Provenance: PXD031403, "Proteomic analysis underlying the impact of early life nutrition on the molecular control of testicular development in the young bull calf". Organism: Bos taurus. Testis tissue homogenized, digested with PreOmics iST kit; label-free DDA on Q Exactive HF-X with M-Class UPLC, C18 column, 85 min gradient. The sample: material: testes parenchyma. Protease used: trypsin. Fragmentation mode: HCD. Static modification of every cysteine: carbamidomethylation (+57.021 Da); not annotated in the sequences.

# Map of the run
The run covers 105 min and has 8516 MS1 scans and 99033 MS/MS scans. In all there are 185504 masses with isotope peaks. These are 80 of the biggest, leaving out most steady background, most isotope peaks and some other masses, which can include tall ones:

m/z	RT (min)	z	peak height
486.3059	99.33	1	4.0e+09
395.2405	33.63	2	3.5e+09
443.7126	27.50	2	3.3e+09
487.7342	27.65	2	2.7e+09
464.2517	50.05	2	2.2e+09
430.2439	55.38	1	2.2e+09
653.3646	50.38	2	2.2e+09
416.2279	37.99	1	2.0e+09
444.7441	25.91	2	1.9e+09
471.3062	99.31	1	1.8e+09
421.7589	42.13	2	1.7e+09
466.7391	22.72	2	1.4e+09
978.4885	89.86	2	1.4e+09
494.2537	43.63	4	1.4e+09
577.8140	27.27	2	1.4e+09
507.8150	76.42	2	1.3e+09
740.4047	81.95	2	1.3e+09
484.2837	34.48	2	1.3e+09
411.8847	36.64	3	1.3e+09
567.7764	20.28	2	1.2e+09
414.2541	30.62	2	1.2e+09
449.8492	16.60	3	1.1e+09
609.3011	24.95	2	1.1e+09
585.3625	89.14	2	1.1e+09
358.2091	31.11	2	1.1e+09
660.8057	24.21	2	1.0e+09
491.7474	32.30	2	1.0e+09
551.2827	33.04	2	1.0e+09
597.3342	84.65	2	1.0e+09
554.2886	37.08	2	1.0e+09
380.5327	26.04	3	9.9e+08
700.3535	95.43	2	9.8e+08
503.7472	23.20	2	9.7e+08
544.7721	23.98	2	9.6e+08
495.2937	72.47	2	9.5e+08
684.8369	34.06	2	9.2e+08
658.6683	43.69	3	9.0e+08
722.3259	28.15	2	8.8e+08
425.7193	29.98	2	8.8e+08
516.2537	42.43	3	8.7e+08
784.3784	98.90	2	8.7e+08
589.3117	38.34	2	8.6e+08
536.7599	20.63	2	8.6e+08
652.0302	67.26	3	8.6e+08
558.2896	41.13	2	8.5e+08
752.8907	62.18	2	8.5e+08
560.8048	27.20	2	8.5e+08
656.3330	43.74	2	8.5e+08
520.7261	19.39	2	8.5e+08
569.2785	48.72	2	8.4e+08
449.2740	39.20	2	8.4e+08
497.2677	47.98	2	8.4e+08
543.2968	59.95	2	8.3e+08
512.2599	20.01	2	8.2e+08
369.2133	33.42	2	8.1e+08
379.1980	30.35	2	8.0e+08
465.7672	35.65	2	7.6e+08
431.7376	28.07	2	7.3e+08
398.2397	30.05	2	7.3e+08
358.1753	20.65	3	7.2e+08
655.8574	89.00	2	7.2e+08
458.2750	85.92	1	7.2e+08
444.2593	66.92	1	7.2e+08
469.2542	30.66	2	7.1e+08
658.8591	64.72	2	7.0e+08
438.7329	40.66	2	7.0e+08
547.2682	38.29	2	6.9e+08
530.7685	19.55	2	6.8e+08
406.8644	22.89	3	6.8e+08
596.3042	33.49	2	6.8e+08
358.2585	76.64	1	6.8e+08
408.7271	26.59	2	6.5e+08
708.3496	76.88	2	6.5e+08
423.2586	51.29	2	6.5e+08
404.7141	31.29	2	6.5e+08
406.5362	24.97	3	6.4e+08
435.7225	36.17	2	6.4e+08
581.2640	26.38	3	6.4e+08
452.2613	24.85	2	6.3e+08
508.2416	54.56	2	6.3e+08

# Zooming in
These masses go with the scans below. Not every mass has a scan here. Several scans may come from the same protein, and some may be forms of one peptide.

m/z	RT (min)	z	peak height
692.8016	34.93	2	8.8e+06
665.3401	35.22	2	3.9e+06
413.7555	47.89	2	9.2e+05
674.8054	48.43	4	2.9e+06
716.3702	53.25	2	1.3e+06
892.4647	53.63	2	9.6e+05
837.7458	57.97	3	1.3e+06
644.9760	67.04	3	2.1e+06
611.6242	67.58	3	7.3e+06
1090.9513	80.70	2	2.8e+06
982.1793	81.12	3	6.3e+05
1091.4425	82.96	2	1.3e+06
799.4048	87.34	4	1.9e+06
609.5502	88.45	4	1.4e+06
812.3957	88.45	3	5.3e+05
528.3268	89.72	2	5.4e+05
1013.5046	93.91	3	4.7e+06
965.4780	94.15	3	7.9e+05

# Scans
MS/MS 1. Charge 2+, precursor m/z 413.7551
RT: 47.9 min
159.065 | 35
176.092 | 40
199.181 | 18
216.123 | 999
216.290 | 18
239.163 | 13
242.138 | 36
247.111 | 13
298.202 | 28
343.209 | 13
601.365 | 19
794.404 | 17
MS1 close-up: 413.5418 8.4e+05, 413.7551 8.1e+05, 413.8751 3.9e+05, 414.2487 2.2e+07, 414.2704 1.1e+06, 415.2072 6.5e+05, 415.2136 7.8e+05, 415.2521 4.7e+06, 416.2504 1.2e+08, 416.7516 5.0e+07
Peptide call: LAAPVDLK (60%)
Source protein: DNA polymerase delta subunit 3 (POLD3, P84798), if the peptide is right
Identified fragments: nothing assigned

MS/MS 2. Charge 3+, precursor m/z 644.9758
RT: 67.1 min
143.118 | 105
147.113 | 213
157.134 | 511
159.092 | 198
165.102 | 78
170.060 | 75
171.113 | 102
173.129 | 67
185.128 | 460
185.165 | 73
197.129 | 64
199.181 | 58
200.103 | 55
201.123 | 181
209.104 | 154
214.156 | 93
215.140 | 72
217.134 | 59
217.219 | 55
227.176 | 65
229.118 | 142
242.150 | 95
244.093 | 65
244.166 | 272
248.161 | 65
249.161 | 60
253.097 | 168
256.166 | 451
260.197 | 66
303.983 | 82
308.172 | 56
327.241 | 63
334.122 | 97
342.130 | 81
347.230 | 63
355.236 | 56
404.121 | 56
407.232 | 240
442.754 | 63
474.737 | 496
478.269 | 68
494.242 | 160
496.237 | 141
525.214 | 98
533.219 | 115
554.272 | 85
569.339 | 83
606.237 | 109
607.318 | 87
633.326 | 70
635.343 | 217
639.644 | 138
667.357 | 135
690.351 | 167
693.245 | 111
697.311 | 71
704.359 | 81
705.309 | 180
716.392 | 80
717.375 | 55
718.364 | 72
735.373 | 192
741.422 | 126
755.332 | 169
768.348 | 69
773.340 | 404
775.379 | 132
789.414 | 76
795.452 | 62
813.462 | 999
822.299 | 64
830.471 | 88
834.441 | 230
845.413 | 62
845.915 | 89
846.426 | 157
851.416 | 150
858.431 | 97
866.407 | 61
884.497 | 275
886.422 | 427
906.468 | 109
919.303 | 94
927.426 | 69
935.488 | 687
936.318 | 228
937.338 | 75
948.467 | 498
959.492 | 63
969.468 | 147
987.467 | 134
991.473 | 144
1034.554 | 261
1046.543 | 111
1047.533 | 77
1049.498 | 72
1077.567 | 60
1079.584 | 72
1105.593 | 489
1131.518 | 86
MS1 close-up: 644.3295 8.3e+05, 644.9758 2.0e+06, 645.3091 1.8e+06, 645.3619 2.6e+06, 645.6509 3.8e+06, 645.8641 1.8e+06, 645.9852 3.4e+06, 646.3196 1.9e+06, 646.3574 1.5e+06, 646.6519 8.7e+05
Peptide call: WM[Oxidation]QACENLAPFHTALK (99%)
Source protein: Aminoacyl tRNA synthase complex-interacting multifunctional protein 2 (AIMP2, Q0II26)
Identified fragments:
* 147.113 = y1
* 260.197 = y2
* 569.339 = y5
* 813.462 = y7
* 407.232 = y7 2+
* 884.497 = y8
* 442.754 = y8 2+
* 334.122 = b2
* 533.219 = b4
* 693.245 = b5
* 822.299 = b6
* 795.452 = y7-H2O
* 919.303 = b7-NH3
* 159.092 = imm W
Further peaks fit a co-eluting peptide: AIAVTVQEMVTK (2+, m/z 645.36): b2 185.128, y2 248.161, b3 256.166, y3 347.230, b4 355.236, y4 478.269, y6 735.373, y7 834.441, y8 935.488, y9 1034.554, y10 1105.593

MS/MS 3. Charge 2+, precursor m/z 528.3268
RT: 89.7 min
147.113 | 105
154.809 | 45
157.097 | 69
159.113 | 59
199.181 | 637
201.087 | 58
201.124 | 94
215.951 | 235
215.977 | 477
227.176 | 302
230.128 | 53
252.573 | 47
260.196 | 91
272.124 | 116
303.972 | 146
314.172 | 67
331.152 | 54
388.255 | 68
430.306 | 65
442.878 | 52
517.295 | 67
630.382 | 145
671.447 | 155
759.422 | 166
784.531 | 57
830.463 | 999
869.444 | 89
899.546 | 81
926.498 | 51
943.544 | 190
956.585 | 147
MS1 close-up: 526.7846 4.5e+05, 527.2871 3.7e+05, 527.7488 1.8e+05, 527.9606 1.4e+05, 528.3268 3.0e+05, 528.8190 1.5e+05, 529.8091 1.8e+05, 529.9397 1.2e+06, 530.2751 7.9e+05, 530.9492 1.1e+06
Peptide call: VGDLLQAVLK (99%)
Source protein: A-kinase anchoring protein 11 (AKAP11, F1N388)
Identified fragments:
* 147.113 = y1
* 260.196 = y2
* 430.306 = y4
* 671.447 = y6
* 784.531 = y7
* 899.546 = y8
* 956.585 = y9
* 157.097 = b2
* 272.124 = b3

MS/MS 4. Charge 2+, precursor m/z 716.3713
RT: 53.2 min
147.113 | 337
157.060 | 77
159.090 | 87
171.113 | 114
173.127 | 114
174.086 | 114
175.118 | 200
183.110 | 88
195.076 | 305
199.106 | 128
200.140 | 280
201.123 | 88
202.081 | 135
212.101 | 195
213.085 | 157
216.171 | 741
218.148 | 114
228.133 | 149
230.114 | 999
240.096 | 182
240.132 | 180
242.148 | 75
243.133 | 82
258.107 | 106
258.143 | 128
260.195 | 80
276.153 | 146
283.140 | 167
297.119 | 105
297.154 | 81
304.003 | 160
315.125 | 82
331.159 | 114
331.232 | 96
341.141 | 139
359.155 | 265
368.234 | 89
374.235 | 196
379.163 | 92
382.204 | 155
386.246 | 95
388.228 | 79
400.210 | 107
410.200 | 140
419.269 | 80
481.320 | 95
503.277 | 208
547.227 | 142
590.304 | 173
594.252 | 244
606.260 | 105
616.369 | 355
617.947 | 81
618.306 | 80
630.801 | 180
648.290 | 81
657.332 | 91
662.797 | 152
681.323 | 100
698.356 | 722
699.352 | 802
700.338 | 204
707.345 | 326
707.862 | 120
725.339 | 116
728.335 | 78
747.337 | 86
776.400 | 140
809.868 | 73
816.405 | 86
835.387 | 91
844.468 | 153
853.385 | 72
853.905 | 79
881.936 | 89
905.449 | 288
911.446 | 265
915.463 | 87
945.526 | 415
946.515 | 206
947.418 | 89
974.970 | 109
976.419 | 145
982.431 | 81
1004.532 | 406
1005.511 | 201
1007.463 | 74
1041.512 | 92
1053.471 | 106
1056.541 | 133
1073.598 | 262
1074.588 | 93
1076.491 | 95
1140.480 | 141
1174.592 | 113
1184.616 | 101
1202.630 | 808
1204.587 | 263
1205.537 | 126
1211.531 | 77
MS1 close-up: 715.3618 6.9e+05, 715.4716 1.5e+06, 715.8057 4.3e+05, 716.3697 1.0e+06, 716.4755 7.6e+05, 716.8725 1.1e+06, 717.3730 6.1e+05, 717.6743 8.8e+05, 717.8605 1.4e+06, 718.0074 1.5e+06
Peptide call: TQEQTEVLENLK (99%)
Source protein: Huntingtin-interacting protein 1 (HIP1, F1MWF0)
Identified fragments:
* 147.113 = y1
* 260.195 = y2
* 374.235 = y3
* 503.277 = y4
* 616.369 = y5
* 844.468 = y7
* 945.526 = y8
* 1073.598 = y9
* 1202.630 = y10
* 230.114 = b2
* 359.155 = b3
* 1056.541 = y9-NH3
* 1184.616 = y10-H2O
* 657.332 = y11-NH3 2+
* 212.101 = b2-H2O
* 213.085 = b2-NH3
* 341.141 = b3-H2O
* 911.446 = b8-H2O
* 331.159 = a3
* 707.862 = p-NH3 2+

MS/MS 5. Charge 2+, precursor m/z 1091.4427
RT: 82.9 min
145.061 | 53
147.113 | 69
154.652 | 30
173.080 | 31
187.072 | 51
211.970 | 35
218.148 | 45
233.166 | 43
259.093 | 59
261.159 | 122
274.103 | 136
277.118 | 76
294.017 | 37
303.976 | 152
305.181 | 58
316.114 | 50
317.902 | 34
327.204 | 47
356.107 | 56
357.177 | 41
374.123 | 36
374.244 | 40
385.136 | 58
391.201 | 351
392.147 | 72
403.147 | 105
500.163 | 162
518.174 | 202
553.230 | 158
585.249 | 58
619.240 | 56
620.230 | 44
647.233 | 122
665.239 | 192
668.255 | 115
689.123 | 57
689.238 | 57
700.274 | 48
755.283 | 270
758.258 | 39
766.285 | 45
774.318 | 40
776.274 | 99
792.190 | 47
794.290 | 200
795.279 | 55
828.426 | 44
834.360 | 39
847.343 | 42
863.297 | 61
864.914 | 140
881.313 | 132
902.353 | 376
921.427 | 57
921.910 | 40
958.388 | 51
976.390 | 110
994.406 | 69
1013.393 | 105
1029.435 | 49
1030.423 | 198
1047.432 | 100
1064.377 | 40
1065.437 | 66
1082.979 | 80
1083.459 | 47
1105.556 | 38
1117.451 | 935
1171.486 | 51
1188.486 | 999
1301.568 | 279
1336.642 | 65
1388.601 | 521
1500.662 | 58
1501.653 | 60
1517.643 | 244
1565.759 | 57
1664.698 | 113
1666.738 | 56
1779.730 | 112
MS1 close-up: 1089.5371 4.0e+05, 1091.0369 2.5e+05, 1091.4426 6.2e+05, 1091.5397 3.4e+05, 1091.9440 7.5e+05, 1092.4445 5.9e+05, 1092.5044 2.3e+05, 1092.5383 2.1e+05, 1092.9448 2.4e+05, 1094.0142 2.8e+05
Peptide call: unidentified

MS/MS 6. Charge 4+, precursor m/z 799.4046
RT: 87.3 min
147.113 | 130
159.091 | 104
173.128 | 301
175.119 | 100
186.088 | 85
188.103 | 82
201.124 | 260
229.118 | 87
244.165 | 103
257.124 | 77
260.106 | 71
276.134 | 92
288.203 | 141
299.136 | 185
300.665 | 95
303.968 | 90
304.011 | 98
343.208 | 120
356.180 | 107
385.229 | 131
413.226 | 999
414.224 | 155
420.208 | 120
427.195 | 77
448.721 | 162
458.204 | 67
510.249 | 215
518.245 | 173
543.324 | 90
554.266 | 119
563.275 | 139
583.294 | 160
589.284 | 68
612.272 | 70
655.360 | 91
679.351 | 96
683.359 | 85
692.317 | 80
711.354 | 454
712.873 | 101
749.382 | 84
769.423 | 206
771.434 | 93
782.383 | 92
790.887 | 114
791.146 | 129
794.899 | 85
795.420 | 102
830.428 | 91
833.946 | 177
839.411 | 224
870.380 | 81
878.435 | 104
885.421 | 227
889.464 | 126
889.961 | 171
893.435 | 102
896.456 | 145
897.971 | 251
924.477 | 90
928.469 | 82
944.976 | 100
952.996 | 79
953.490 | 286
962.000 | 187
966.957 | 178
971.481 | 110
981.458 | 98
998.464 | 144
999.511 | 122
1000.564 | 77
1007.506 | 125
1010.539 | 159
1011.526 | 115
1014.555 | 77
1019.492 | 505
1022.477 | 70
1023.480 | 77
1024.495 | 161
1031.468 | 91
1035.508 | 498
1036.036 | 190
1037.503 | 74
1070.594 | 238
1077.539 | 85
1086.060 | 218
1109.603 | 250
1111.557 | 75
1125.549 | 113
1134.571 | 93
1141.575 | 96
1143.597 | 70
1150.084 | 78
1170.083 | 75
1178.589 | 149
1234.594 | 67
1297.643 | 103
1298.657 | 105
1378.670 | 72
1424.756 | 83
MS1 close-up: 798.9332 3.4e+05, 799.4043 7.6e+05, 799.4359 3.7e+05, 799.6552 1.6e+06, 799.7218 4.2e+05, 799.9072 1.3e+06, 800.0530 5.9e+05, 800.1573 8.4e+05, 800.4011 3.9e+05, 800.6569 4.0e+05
Peptide call: RGAGAP[Oxidation]GQQGQTFQQELDTVVNTQHEILR (75%)
Source protein: Lectin, mannose binding 1 (LMAN1, F1ME46), if the peptide is right
Identified fragments:
* 175.119 = y1
* 288.203 = y2
* 1010.539 = y8
* 1109.603 = y9
* 655.360 = y11 2+
* 1424.756 = y12
* 712.873 = y12 2+
* 769.423 = y13 2+
* 833.946 = y14 2+
* 897.971 = y15 2+
* 962.000 = y16 2+
* 1086.060 = y18 2+
* 1150.084 = y19 2+
* 1178.589 = y20 2+
* 413.226 = b5
* 583.294 = b7
* 711.354 = b8
* 356.180 = b8 2+
* 839.411 = b9
* 420.208 = b9 2+
* 448.721 = b10 2+
* 1024.495 = b11
* 1125.549 = b12
* 563.275 = b12 2+
* 1007.506 = b28 3+
* 889.464 = y15-NH3 2+
* 952.996 = y16-H2O 2+
* 953.490 = y16-NH3 2+
* 1077.539 = y18-NH3 2+
* 1141.575 = y19-NH3 2+
* 1170.083 = y20-NH3 2+
* 1297.643 = y22-H2O 2+
* 554.266 = b12-H2O 2+
* 692.317 = b14-NH3 2+
* 385.229 = a5
* 683.359 = a8
* 794.899 = p-H2O 4+
* 173.128 = int. TV-CO
* 186.088 = int. GQ
* 201.124 = int. TV
* 229.118 = int. LD
* 257.124 = int. QQ
* 276.134 = int. FQ
* 299.136 = int. P[Oxidation]GQ
* 427.195 = int. P[Oxidation]GQQ
* 612.272 = int. P[Oxidation]GQQGQ
* 889.961 = y15-NH3 2+ isotope

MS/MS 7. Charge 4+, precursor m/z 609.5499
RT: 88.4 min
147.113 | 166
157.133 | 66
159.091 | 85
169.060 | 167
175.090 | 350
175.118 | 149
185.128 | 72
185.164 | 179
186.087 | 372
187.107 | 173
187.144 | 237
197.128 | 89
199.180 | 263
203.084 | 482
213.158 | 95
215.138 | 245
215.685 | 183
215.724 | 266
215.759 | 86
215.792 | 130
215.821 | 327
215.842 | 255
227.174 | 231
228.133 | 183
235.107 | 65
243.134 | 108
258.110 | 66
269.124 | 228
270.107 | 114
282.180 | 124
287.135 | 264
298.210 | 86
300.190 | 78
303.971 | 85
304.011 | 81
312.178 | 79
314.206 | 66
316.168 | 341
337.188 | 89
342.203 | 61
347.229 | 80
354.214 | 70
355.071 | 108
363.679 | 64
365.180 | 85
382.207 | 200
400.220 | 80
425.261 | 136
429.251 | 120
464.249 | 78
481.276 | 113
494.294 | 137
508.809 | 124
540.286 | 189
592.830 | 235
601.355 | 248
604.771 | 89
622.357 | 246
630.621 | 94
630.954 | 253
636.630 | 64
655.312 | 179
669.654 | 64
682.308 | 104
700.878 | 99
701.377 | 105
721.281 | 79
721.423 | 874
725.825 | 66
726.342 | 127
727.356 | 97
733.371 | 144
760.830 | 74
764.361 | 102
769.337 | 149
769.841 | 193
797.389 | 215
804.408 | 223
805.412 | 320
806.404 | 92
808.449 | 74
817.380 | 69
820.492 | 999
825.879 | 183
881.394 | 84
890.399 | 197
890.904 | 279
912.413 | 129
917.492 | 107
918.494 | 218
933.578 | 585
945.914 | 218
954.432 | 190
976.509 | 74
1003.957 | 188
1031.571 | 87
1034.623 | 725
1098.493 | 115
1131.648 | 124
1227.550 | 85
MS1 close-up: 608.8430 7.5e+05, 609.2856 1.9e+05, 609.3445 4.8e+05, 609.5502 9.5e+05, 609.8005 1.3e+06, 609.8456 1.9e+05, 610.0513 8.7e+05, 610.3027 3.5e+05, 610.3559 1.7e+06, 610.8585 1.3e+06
Peptide call: MALLVQELSSHQWDAADDIHR (99%)
Source protein: Steroid receptor RNA activator 1 (SRA1, Q2HJF6)
Identified fragments:
* 175.118 = y1
* 312.178 = y2
* 425.261 = y3
* 540.286 = y4
* 655.312 = y5
* 726.342 = y6
* 363.679 = y6 2+
* 797.389 = y7
* 912.413 = y8
* 1098.493 = y9
* 682.308 = y11 2+
* 725.825 = y12 2+
* 769.337 = y13 2+
* 825.879 = y14 2+
* 890.399 = y15 2+
* 954.432 = y16 2+
* 636.630 = y16 3+
* 1003.957 = y17 2+
* 669.654 = y17 3+
* 203.084 = b2
* 316.168 = b3
* 429.251 = b4
* 604.771 = y10-H2O 2+
* 760.830 = y13-NH3 2+
* 881.394 = y15-H2O 2+
* 945.914 = y16-NH3 2+
* 175.090 = a2
* 258.110 = int. DAA
* 298.210 = int. ALL
* 159.091 = imm W
* 769.841 = y13 2+ isotope
* 890.904 = y15 2+ isotope
Further peaks fit a co-eluting peptide: GQTLVVQFTVK (2+, m/z 610.36): y1 147.113, b2 186.087, b3 287.135, y3 347.229, b4 400.220, y4 494.294, y5 622.357, y6 721.423, y7 820.492, y8 933.578, y9 1034.623

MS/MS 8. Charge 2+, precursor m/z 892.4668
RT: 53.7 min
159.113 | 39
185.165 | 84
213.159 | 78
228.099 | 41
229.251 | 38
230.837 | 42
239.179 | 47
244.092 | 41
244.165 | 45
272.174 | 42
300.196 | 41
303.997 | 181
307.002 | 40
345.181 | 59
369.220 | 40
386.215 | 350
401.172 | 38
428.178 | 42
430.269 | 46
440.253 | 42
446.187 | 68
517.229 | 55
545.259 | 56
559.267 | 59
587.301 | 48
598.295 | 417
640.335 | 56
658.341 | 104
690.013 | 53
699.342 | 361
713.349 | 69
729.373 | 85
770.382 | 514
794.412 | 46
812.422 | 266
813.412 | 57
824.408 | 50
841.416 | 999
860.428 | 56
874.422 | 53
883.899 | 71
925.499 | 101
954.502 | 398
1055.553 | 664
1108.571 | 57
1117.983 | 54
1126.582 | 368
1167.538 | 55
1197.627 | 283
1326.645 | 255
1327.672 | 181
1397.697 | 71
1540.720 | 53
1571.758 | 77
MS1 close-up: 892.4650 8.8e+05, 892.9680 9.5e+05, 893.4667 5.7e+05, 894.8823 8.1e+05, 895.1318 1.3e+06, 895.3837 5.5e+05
Peptide call: VLSSAEAATIAATPDGGPR (99%)
Source protein: N-alpha-acetyltransferase 30 (NAA30, E1BDK3)
Identified fragments:
* 272.174 = y2
* 386.215 = y4
* 598.295 = y6
* 699.342 = y7
* 770.382 = y8
* 841.416 = y9
* 954.502 = y10
* 1055.553 = y11
* 1126.582 = y12
* 1197.627 = y13
* 1326.645 = y14
* 1397.697 = y15
* 1571.758 = y17
* 213.159 = b2
* 300.196 = b3
* 587.301 = b6
* 658.341 = b7
* 729.373 = b8
* 1108.571 = y12-H2O
* 369.220 = b4-H2O
* 440.253 = b5-H2O
* 640.335 = b7-H2O
* 812.422 = b9-H2O
* 925.499 = b10-H2O
* 185.165 = a2

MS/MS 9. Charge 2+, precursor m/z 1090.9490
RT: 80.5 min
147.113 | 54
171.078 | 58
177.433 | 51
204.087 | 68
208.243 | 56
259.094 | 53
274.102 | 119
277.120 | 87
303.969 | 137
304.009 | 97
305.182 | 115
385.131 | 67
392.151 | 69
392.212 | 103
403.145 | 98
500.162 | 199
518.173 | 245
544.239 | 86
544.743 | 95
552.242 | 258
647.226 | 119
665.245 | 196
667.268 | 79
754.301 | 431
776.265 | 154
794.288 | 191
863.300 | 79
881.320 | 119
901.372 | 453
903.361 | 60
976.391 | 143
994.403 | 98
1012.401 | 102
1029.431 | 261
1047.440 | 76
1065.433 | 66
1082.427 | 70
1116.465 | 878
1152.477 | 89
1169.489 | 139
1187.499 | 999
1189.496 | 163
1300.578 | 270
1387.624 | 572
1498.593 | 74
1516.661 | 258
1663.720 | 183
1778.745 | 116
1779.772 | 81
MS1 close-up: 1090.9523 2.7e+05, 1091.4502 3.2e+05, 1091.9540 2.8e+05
Peptide call: SGEEDFESLASQFSDCSSAK (99%)
Source protein: Peptidyl-prolyl cis-trans isomerase NIMA-interacting 1 (PIN1, Q5BIN5)
Identified fragments:
* 147.113 = y1
* 305.182 = y3
* 392.212 = y4
* 552.242 = y5
* 667.268 = y6
* 754.301 = y7
* 901.372 = y8
* 1029.431 = y9
* 1116.465 = y10
* 1187.499 = y11
* 1300.578 = y12
* 1387.624 = y13
* 1516.661 = y14
* 1663.720 = y15
* 1778.745 = y16
* 1047.440 = y19 2+
* 274.102 = b3
* 403.145 = b4
* 518.173 = b5
* 665.245 = b6
* 794.288 = b7
* 881.320 = b8
* 994.403 = b9
* 1065.433 = b10
* 1152.477 = b11
* 1012.401 = y9-NH3
* 1169.489 = y11-H2O
* 385.131 = b4-H2O
* 500.162 = b5-H2O
* 647.226 = b6-H2O
* 776.265 = b7-H2O
* 863.300 = b8-H2O
* 976.391 = b9-H2O
* 1082.427 = p-NH3 2+
* 259.094 = int. EE
* 277.120 = int. FE

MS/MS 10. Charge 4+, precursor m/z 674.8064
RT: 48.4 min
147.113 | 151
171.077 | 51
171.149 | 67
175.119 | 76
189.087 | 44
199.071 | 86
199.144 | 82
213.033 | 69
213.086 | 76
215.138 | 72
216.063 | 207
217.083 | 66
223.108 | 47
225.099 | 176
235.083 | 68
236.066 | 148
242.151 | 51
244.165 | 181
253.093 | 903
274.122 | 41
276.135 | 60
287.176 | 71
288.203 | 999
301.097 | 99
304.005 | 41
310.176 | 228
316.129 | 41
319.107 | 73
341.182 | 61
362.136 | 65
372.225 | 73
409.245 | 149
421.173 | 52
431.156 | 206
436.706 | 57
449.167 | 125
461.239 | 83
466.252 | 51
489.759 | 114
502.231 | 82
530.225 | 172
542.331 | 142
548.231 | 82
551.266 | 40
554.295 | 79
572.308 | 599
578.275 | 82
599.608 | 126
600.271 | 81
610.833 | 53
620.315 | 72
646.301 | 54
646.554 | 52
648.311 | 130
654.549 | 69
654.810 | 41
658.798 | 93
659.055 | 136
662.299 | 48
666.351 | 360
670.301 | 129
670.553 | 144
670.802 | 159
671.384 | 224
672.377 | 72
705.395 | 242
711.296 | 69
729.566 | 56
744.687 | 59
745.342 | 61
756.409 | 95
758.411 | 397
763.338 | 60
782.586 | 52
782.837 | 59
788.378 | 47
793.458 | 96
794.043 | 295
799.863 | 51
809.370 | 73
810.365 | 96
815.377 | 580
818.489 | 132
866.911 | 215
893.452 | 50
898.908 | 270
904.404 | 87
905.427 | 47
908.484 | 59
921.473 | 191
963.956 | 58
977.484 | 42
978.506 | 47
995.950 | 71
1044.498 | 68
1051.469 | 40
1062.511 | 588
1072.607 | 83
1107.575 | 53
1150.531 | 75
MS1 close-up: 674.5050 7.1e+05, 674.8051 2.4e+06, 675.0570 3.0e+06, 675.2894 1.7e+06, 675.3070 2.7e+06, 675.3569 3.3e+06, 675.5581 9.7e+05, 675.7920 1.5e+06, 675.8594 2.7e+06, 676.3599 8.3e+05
Peptide call: DHPDLQGHPTDEM[Oxidation]FESVGDRELR (90%)
Source protein: Lectin, mannose binding 1 (LMAN1, F1ME46)
Identified fragments:
* 175.119 = y1
* 288.203 = y2
* 287.176 = y4 2+
* 466.252 = y8 2+
* 799.863 = y13 2+
* 898.908 = y15 2+
* 599.608 = y15 3+
* 995.950 = y17 2+
* 744.687 = y19 3+
* 815.377 = y21 3+
* 253.093 = b2
* 763.338 = b7
* 866.911 = y15-CH4SO 2+
* 963.956 = y17-CH4SO 2+
* 1051.469 = y18-NH3 2+
* 235.083 = b2-H2O
* 225.099 = a2
* 670.301 = p-H2O 4+
* 670.553 = p-NH3 4+
* 648.311 = int. PDLQGH
* 670.802 = p-NH3 4+ isotope

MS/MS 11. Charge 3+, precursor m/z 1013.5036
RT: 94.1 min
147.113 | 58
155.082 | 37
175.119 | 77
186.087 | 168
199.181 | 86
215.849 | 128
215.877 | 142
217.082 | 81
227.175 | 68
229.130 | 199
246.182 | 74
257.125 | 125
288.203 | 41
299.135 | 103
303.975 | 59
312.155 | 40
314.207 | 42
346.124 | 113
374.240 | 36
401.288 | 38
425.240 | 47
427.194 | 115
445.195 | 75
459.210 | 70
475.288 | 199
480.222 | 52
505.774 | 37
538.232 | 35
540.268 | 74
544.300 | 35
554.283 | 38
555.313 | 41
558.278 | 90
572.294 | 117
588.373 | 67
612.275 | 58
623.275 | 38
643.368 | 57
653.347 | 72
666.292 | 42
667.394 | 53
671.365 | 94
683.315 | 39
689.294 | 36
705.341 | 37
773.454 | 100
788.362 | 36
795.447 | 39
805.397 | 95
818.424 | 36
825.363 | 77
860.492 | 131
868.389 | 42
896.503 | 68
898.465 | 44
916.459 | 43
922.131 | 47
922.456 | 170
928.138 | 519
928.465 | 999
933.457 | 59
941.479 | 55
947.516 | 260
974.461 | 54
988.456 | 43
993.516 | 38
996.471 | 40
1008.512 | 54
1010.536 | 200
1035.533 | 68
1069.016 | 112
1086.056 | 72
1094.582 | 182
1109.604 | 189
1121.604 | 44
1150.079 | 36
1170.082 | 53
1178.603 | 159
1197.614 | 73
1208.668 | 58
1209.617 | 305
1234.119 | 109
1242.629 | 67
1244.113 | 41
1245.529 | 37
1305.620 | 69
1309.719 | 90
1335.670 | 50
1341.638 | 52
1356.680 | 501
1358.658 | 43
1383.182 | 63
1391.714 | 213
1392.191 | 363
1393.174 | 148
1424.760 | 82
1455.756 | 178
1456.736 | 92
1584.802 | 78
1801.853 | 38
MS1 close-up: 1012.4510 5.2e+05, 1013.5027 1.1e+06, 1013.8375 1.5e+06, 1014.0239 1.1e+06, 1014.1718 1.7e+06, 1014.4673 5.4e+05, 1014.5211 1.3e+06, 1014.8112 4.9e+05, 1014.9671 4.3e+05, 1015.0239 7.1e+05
Peptide call: GAGAP[Oxidation]GQQGQTFQQELDTVVNTQHEILR (75%)
Source protein: Lectin, mannose binding 1 (LMAN1, F1ME46), if the peptide is right
Identified fragments:
* 175.119 = y1
* 288.203 = y2
* 401.288 = y3
* 667.394 = y5
* 795.447 = y6
* 896.503 = y7
* 1010.536 = y8
* 505.774 = y8 2+
* 1109.604 = y9
* 555.313 = y9 2+
* 1208.668 = y10
* 1309.719 = y11
* 1424.760 = y12
* 1035.533 = y17 2+
* 1086.056 = y18 2+
* 1150.079 = y19 2+
* 1178.603 = y20 2+
* 1242.629 = y21 2+
* 1391.714 = y24 2+
* 186.087 = b3
* 257.125 = b4
* 427.194 = b6
* 683.315 = b8
* 868.389 = b10
* 993.516 = y8-NH3
* 1170.082 = y20-NH3 2+
* 1234.119 = y21-NH3 2+
* 1383.182 = y24-NH3 2+
* 538.232 = b7-NH3
* 666.292 = b8-NH3
* 229.130 = a4
* 299.135 = int. P[Oxidation]GQ
* 459.210 = int. ELDT
* 612.275 = int. P[Oxidation]GQQGQ

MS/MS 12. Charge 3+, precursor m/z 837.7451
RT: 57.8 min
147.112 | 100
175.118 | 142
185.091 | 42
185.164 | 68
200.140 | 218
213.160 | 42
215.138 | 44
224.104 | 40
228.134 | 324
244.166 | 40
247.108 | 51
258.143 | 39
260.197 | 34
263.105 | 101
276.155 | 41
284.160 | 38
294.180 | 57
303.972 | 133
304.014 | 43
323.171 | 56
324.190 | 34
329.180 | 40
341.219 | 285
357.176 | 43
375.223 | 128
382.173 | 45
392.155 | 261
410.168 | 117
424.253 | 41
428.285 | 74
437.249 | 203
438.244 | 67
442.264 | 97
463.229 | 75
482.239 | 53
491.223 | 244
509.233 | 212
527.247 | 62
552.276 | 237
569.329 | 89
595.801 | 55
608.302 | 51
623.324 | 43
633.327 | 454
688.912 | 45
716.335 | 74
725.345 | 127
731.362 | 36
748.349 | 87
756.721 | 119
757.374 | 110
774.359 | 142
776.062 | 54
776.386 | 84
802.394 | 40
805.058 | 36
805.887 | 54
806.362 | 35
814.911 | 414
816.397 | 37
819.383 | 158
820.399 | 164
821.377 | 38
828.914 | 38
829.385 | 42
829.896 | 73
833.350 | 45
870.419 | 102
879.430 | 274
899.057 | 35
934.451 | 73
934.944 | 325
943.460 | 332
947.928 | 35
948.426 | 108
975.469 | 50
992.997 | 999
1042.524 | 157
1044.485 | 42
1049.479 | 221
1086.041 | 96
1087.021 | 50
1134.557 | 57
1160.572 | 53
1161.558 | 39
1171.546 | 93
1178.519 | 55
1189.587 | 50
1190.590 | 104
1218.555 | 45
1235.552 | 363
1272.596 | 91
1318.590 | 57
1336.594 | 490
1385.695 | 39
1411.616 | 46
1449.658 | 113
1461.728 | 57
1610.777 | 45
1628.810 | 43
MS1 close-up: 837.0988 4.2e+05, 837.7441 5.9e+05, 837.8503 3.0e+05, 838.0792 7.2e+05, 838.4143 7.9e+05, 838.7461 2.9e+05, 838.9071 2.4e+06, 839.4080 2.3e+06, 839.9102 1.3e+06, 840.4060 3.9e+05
Peptide call: EGGPSVVQEPELEGSRQELDVEK (99%)
Source protein: P antigen family, member 4 (Prostate associated) (PAGE4, A2VDY9)
Identified fragments:
* 147.112 = y1
* 276.155 = y2
* 375.223 = y3
* 1628.810 = y14
* 814.911 = y14 2+
* 879.430 = y15 2+
* 943.460 = y16 2+
* 992.997 = y17 2+
* 1042.524 = y18 2+
* 1086.041 = y19 2+
* 1134.557 = y20 2+
* 527.247 = b6
* 258.143 = y2-H2O
* 1272.596 = y11-NH3
* 1385.695 = y12-NH3
* 757.374 = y13-H2O 2+
* 870.419 = y15-H2O 2+
* 934.451 = y16-H2O 2+
* 934.944 = y16-NH3 2+
* 410.168 = b5-H2O
* 509.233 = b6-H2O
* 608.302 = b7-H2O
* 284.160 = int. PSV
* 357.176 = int. VQE

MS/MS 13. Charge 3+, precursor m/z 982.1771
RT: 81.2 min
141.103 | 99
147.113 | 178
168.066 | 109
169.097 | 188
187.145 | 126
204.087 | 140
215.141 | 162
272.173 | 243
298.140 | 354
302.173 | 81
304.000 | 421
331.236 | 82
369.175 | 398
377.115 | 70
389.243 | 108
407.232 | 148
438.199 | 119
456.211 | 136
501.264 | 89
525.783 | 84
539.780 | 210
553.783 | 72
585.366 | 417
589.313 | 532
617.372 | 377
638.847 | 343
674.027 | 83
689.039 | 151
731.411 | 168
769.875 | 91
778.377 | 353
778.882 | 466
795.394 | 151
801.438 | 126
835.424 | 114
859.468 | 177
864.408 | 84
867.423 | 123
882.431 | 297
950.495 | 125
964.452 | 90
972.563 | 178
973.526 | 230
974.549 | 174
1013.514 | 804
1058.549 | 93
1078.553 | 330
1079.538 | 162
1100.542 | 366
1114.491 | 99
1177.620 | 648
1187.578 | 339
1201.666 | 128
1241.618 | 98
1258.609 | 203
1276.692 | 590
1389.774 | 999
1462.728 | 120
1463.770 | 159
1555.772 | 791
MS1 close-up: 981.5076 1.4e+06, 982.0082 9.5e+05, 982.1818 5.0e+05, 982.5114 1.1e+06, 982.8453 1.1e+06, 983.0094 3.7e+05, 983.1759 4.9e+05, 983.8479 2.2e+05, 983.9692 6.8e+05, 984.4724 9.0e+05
Peptide call: ASALSEHVSPVVVIPAEASSPDSEPVLEK (99%)
Source protein: Huntingtin-interacting protein 1 (HIP1, F1MWF0)
Identified fragments:
* 147.113 = y1
* 389.243 = y3
* 585.366 = y5
* 801.438 = y7
* 1013.514 = y9
* 1100.542 = y10
* 1187.578 = y11
* 1258.609 = y12
* 778.377 = y15 2+
* 795.394 = b8
* 882.431 = b9
* 1078.553 = b11
* 539.780 = b11 2+
* 1177.620 = b12
* 589.313 = b12 2+
* 1276.692 = b13
* 638.847 = b13 2+
* 1389.774 = b14
* 141.103 = int. PA-CO
* 169.097 = int. PA
* 298.140 = int. PAE
* 369.175 = int. PAEA
* 456.211 = int. PAEAS
* 778.882 = y15 2+ isotope
Further peaks fit a co-eluting peptide: TISAQNM[Oxidation]DILQNPLM[Oxidation]IK (2+, m/z 981.51): b2 215.141, b3 302.173, y3 407.232, b5 501.264, y5 617.372, y6 731.411, y7 859.468, b14 1555.772

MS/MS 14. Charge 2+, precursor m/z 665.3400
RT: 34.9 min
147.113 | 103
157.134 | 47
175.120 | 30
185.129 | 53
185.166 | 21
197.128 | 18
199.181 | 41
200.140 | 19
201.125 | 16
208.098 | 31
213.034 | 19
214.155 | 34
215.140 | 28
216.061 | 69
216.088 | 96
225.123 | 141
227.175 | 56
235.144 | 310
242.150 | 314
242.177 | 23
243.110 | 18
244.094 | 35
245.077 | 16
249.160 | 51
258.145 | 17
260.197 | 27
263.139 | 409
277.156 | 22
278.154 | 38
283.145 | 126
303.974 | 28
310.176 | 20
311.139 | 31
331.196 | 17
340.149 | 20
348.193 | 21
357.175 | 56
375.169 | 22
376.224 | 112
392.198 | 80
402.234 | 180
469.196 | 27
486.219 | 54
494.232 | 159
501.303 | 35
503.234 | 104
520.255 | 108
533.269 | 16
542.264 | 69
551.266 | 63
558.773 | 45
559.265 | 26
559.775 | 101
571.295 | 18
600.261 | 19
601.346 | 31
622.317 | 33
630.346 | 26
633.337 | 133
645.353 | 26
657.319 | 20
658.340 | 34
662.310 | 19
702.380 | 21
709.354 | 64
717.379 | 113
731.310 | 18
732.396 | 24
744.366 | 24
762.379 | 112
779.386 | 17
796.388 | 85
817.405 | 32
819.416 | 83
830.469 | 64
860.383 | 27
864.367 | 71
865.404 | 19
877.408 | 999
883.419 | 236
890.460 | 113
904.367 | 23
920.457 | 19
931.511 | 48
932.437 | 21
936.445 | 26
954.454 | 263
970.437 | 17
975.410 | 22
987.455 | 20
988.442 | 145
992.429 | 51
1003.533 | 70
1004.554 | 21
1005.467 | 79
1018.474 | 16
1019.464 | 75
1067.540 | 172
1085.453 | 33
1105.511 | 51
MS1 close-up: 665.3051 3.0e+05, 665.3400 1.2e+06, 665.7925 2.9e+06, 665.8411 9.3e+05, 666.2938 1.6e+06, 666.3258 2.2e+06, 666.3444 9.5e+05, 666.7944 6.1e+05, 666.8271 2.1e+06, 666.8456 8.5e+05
Peptide call: VYIASSSGSM[Oxidation]AIK (99%)
Source protein: Adapter SH3BGRL (SH3BGRL, Q58DU7)
Identified fragments:
* 147.113 = y1
* 260.197 = y2
* 622.317 = y6
* 709.354 = y7
* 796.388 = y8
* 883.419 = y9
* 954.454 = y10
* 1067.540 = y11
* 263.139 = b2
* 376.224 = b3
* 501.303 = y5-CH4SO
* 645.353 = y7-CH4SO
* 819.416 = y9-CH4SO
* 865.404 = y9-H2O
* 890.460 = y10-CH4SO
* 936.445 = y10-H2O
* 235.144 = a2
* 633.337 = p-CH4SO 2+
* 348.193 = int. YIA

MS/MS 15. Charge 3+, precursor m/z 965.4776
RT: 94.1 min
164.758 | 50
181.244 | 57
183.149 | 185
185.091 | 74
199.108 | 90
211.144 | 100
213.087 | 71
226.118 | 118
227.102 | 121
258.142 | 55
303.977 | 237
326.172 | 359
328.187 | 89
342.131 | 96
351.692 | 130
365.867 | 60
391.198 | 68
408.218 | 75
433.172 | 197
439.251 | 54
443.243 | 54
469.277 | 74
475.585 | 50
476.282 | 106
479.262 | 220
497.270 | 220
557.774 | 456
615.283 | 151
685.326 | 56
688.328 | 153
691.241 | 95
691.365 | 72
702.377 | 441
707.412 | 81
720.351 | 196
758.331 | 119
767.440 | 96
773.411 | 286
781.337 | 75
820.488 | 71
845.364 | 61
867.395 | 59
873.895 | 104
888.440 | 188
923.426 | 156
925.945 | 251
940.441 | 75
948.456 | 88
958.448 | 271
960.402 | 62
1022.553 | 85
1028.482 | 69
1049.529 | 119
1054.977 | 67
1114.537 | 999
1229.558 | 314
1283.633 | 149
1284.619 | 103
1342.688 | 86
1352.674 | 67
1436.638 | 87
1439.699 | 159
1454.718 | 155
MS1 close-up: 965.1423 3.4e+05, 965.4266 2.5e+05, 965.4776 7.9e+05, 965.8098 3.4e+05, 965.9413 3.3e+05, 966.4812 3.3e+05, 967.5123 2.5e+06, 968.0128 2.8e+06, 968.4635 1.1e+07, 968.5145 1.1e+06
Peptide call: no reliable match

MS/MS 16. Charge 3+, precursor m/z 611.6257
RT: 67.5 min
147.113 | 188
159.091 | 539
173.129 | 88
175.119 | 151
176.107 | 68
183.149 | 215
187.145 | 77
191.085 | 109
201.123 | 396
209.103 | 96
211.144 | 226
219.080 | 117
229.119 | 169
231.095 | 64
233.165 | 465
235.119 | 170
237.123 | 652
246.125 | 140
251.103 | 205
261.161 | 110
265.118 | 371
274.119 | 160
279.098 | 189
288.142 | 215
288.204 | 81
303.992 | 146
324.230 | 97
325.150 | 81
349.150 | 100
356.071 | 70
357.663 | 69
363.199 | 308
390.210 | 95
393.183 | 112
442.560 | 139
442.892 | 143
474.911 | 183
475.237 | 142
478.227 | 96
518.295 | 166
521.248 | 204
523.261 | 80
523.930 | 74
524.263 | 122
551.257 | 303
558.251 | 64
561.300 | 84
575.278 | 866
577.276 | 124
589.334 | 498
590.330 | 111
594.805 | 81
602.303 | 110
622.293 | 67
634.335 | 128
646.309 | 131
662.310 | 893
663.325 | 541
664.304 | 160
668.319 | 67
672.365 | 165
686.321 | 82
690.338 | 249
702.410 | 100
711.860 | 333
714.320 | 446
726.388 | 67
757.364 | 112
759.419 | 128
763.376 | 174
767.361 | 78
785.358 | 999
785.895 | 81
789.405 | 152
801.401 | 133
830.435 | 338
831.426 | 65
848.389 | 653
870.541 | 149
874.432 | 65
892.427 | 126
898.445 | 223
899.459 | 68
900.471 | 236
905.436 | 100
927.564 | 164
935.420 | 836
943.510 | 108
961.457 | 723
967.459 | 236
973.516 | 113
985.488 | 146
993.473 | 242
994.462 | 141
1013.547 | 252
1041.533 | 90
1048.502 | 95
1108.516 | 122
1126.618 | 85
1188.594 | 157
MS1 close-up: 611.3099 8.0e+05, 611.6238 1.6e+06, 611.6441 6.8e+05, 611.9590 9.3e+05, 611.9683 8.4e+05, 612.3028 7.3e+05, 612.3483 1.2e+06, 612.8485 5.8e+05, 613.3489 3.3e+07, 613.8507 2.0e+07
Peptide call: AHDGGIYAISWSPDSTR (99%)
Source protein: a variant or close relative of WD repeat-containing protein 1 (WDR1, Q2KJH4)
Identified fragments:
* 175.119 = y1
* 363.199 = y3
* 478.227 = y4
* 575.278 = y5
* 288.142 = y5 2+
* 662.310 = y6
* 848.389 = y7
* 935.420 = y8
* 1048.502 = y9
* 209.103 = b2
* 551.257 = b6
* 714.320 = b7
* 357.663 = b7 2+
* 785.358 = b8
* 393.183 = b8 2+
* 898.445 = b9
* 558.251 = y5-NH3
* 967.459 = b10-H2O
* 577.276 = b11-H2O 2+
* 523.261 = a6
* 686.321 = a7
* 757.364 = a8
* 159.091 = imm W
Further peaks fit a co-eluting peptide: DITEEIMSGAR (2+, m/z 611.29): b2 229.119, y4 390.210, y5 521.248, y6 634.335, y7 763.376, y9 993.473

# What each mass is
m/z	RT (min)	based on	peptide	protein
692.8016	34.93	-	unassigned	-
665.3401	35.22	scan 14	VYIASSSGSM[Oxidation]AIK	SH3BGRL
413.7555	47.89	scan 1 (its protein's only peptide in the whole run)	LAAPVDLK (uncertain)	POLD3, if the peptide is right (rests on one peptide)
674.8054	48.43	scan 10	DHPDLQGHPTDEM[Oxidation]FESVGDRELR	LMAN1
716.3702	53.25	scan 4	TQEQTEVLENLK	HIP1
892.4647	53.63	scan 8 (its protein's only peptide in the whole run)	VLSSAEAATIAATPDGGPR	NAA30 (rests on one peptide)
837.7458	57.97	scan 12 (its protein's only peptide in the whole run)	EGGPSVVQEPELEGSRQELDVEK	PAGE4 (rests on one peptide)
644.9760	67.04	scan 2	WM[Oxidation]QACENLAPFHTALK	AIMP2
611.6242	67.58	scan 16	AHDGGIYAISWSPDSTR	a variant or close relative of WDR1
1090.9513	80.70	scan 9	SGEEDFESLASQFSDCSSAK	PIN1
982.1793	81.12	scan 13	ASALSEHVSPVVVIPAEASSPDSEPVLEK	HIP1
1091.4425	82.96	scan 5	unassigned	-
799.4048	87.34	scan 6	RGAGAP[Oxidation]GQQGQTFQQELDTVVNTQHEILR (uncertain)	LMAN1, if the peptide is right
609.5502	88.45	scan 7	MALLVQELSSHQWDAADDIHR	SRA1
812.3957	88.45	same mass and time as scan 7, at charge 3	MALLVQELSSHQWDAADDIHR	SRA1
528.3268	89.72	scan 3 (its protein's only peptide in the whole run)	VGDLLQAVLK	AKAP11 (rests on one peptide)
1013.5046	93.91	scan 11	GAGAP[Oxidation]GQQGQTFQQELDTVVNTQHEILR (uncertain)	LMAN1, if the peptide is right
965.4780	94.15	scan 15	unassigned	-

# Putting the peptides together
- Scans 4 and 13: 2 peptides of Huntingtin-interacting protein 1 (HIP1, F1MWF0). These scans cover residues 301-329 and 529-540 of its 1038 residues.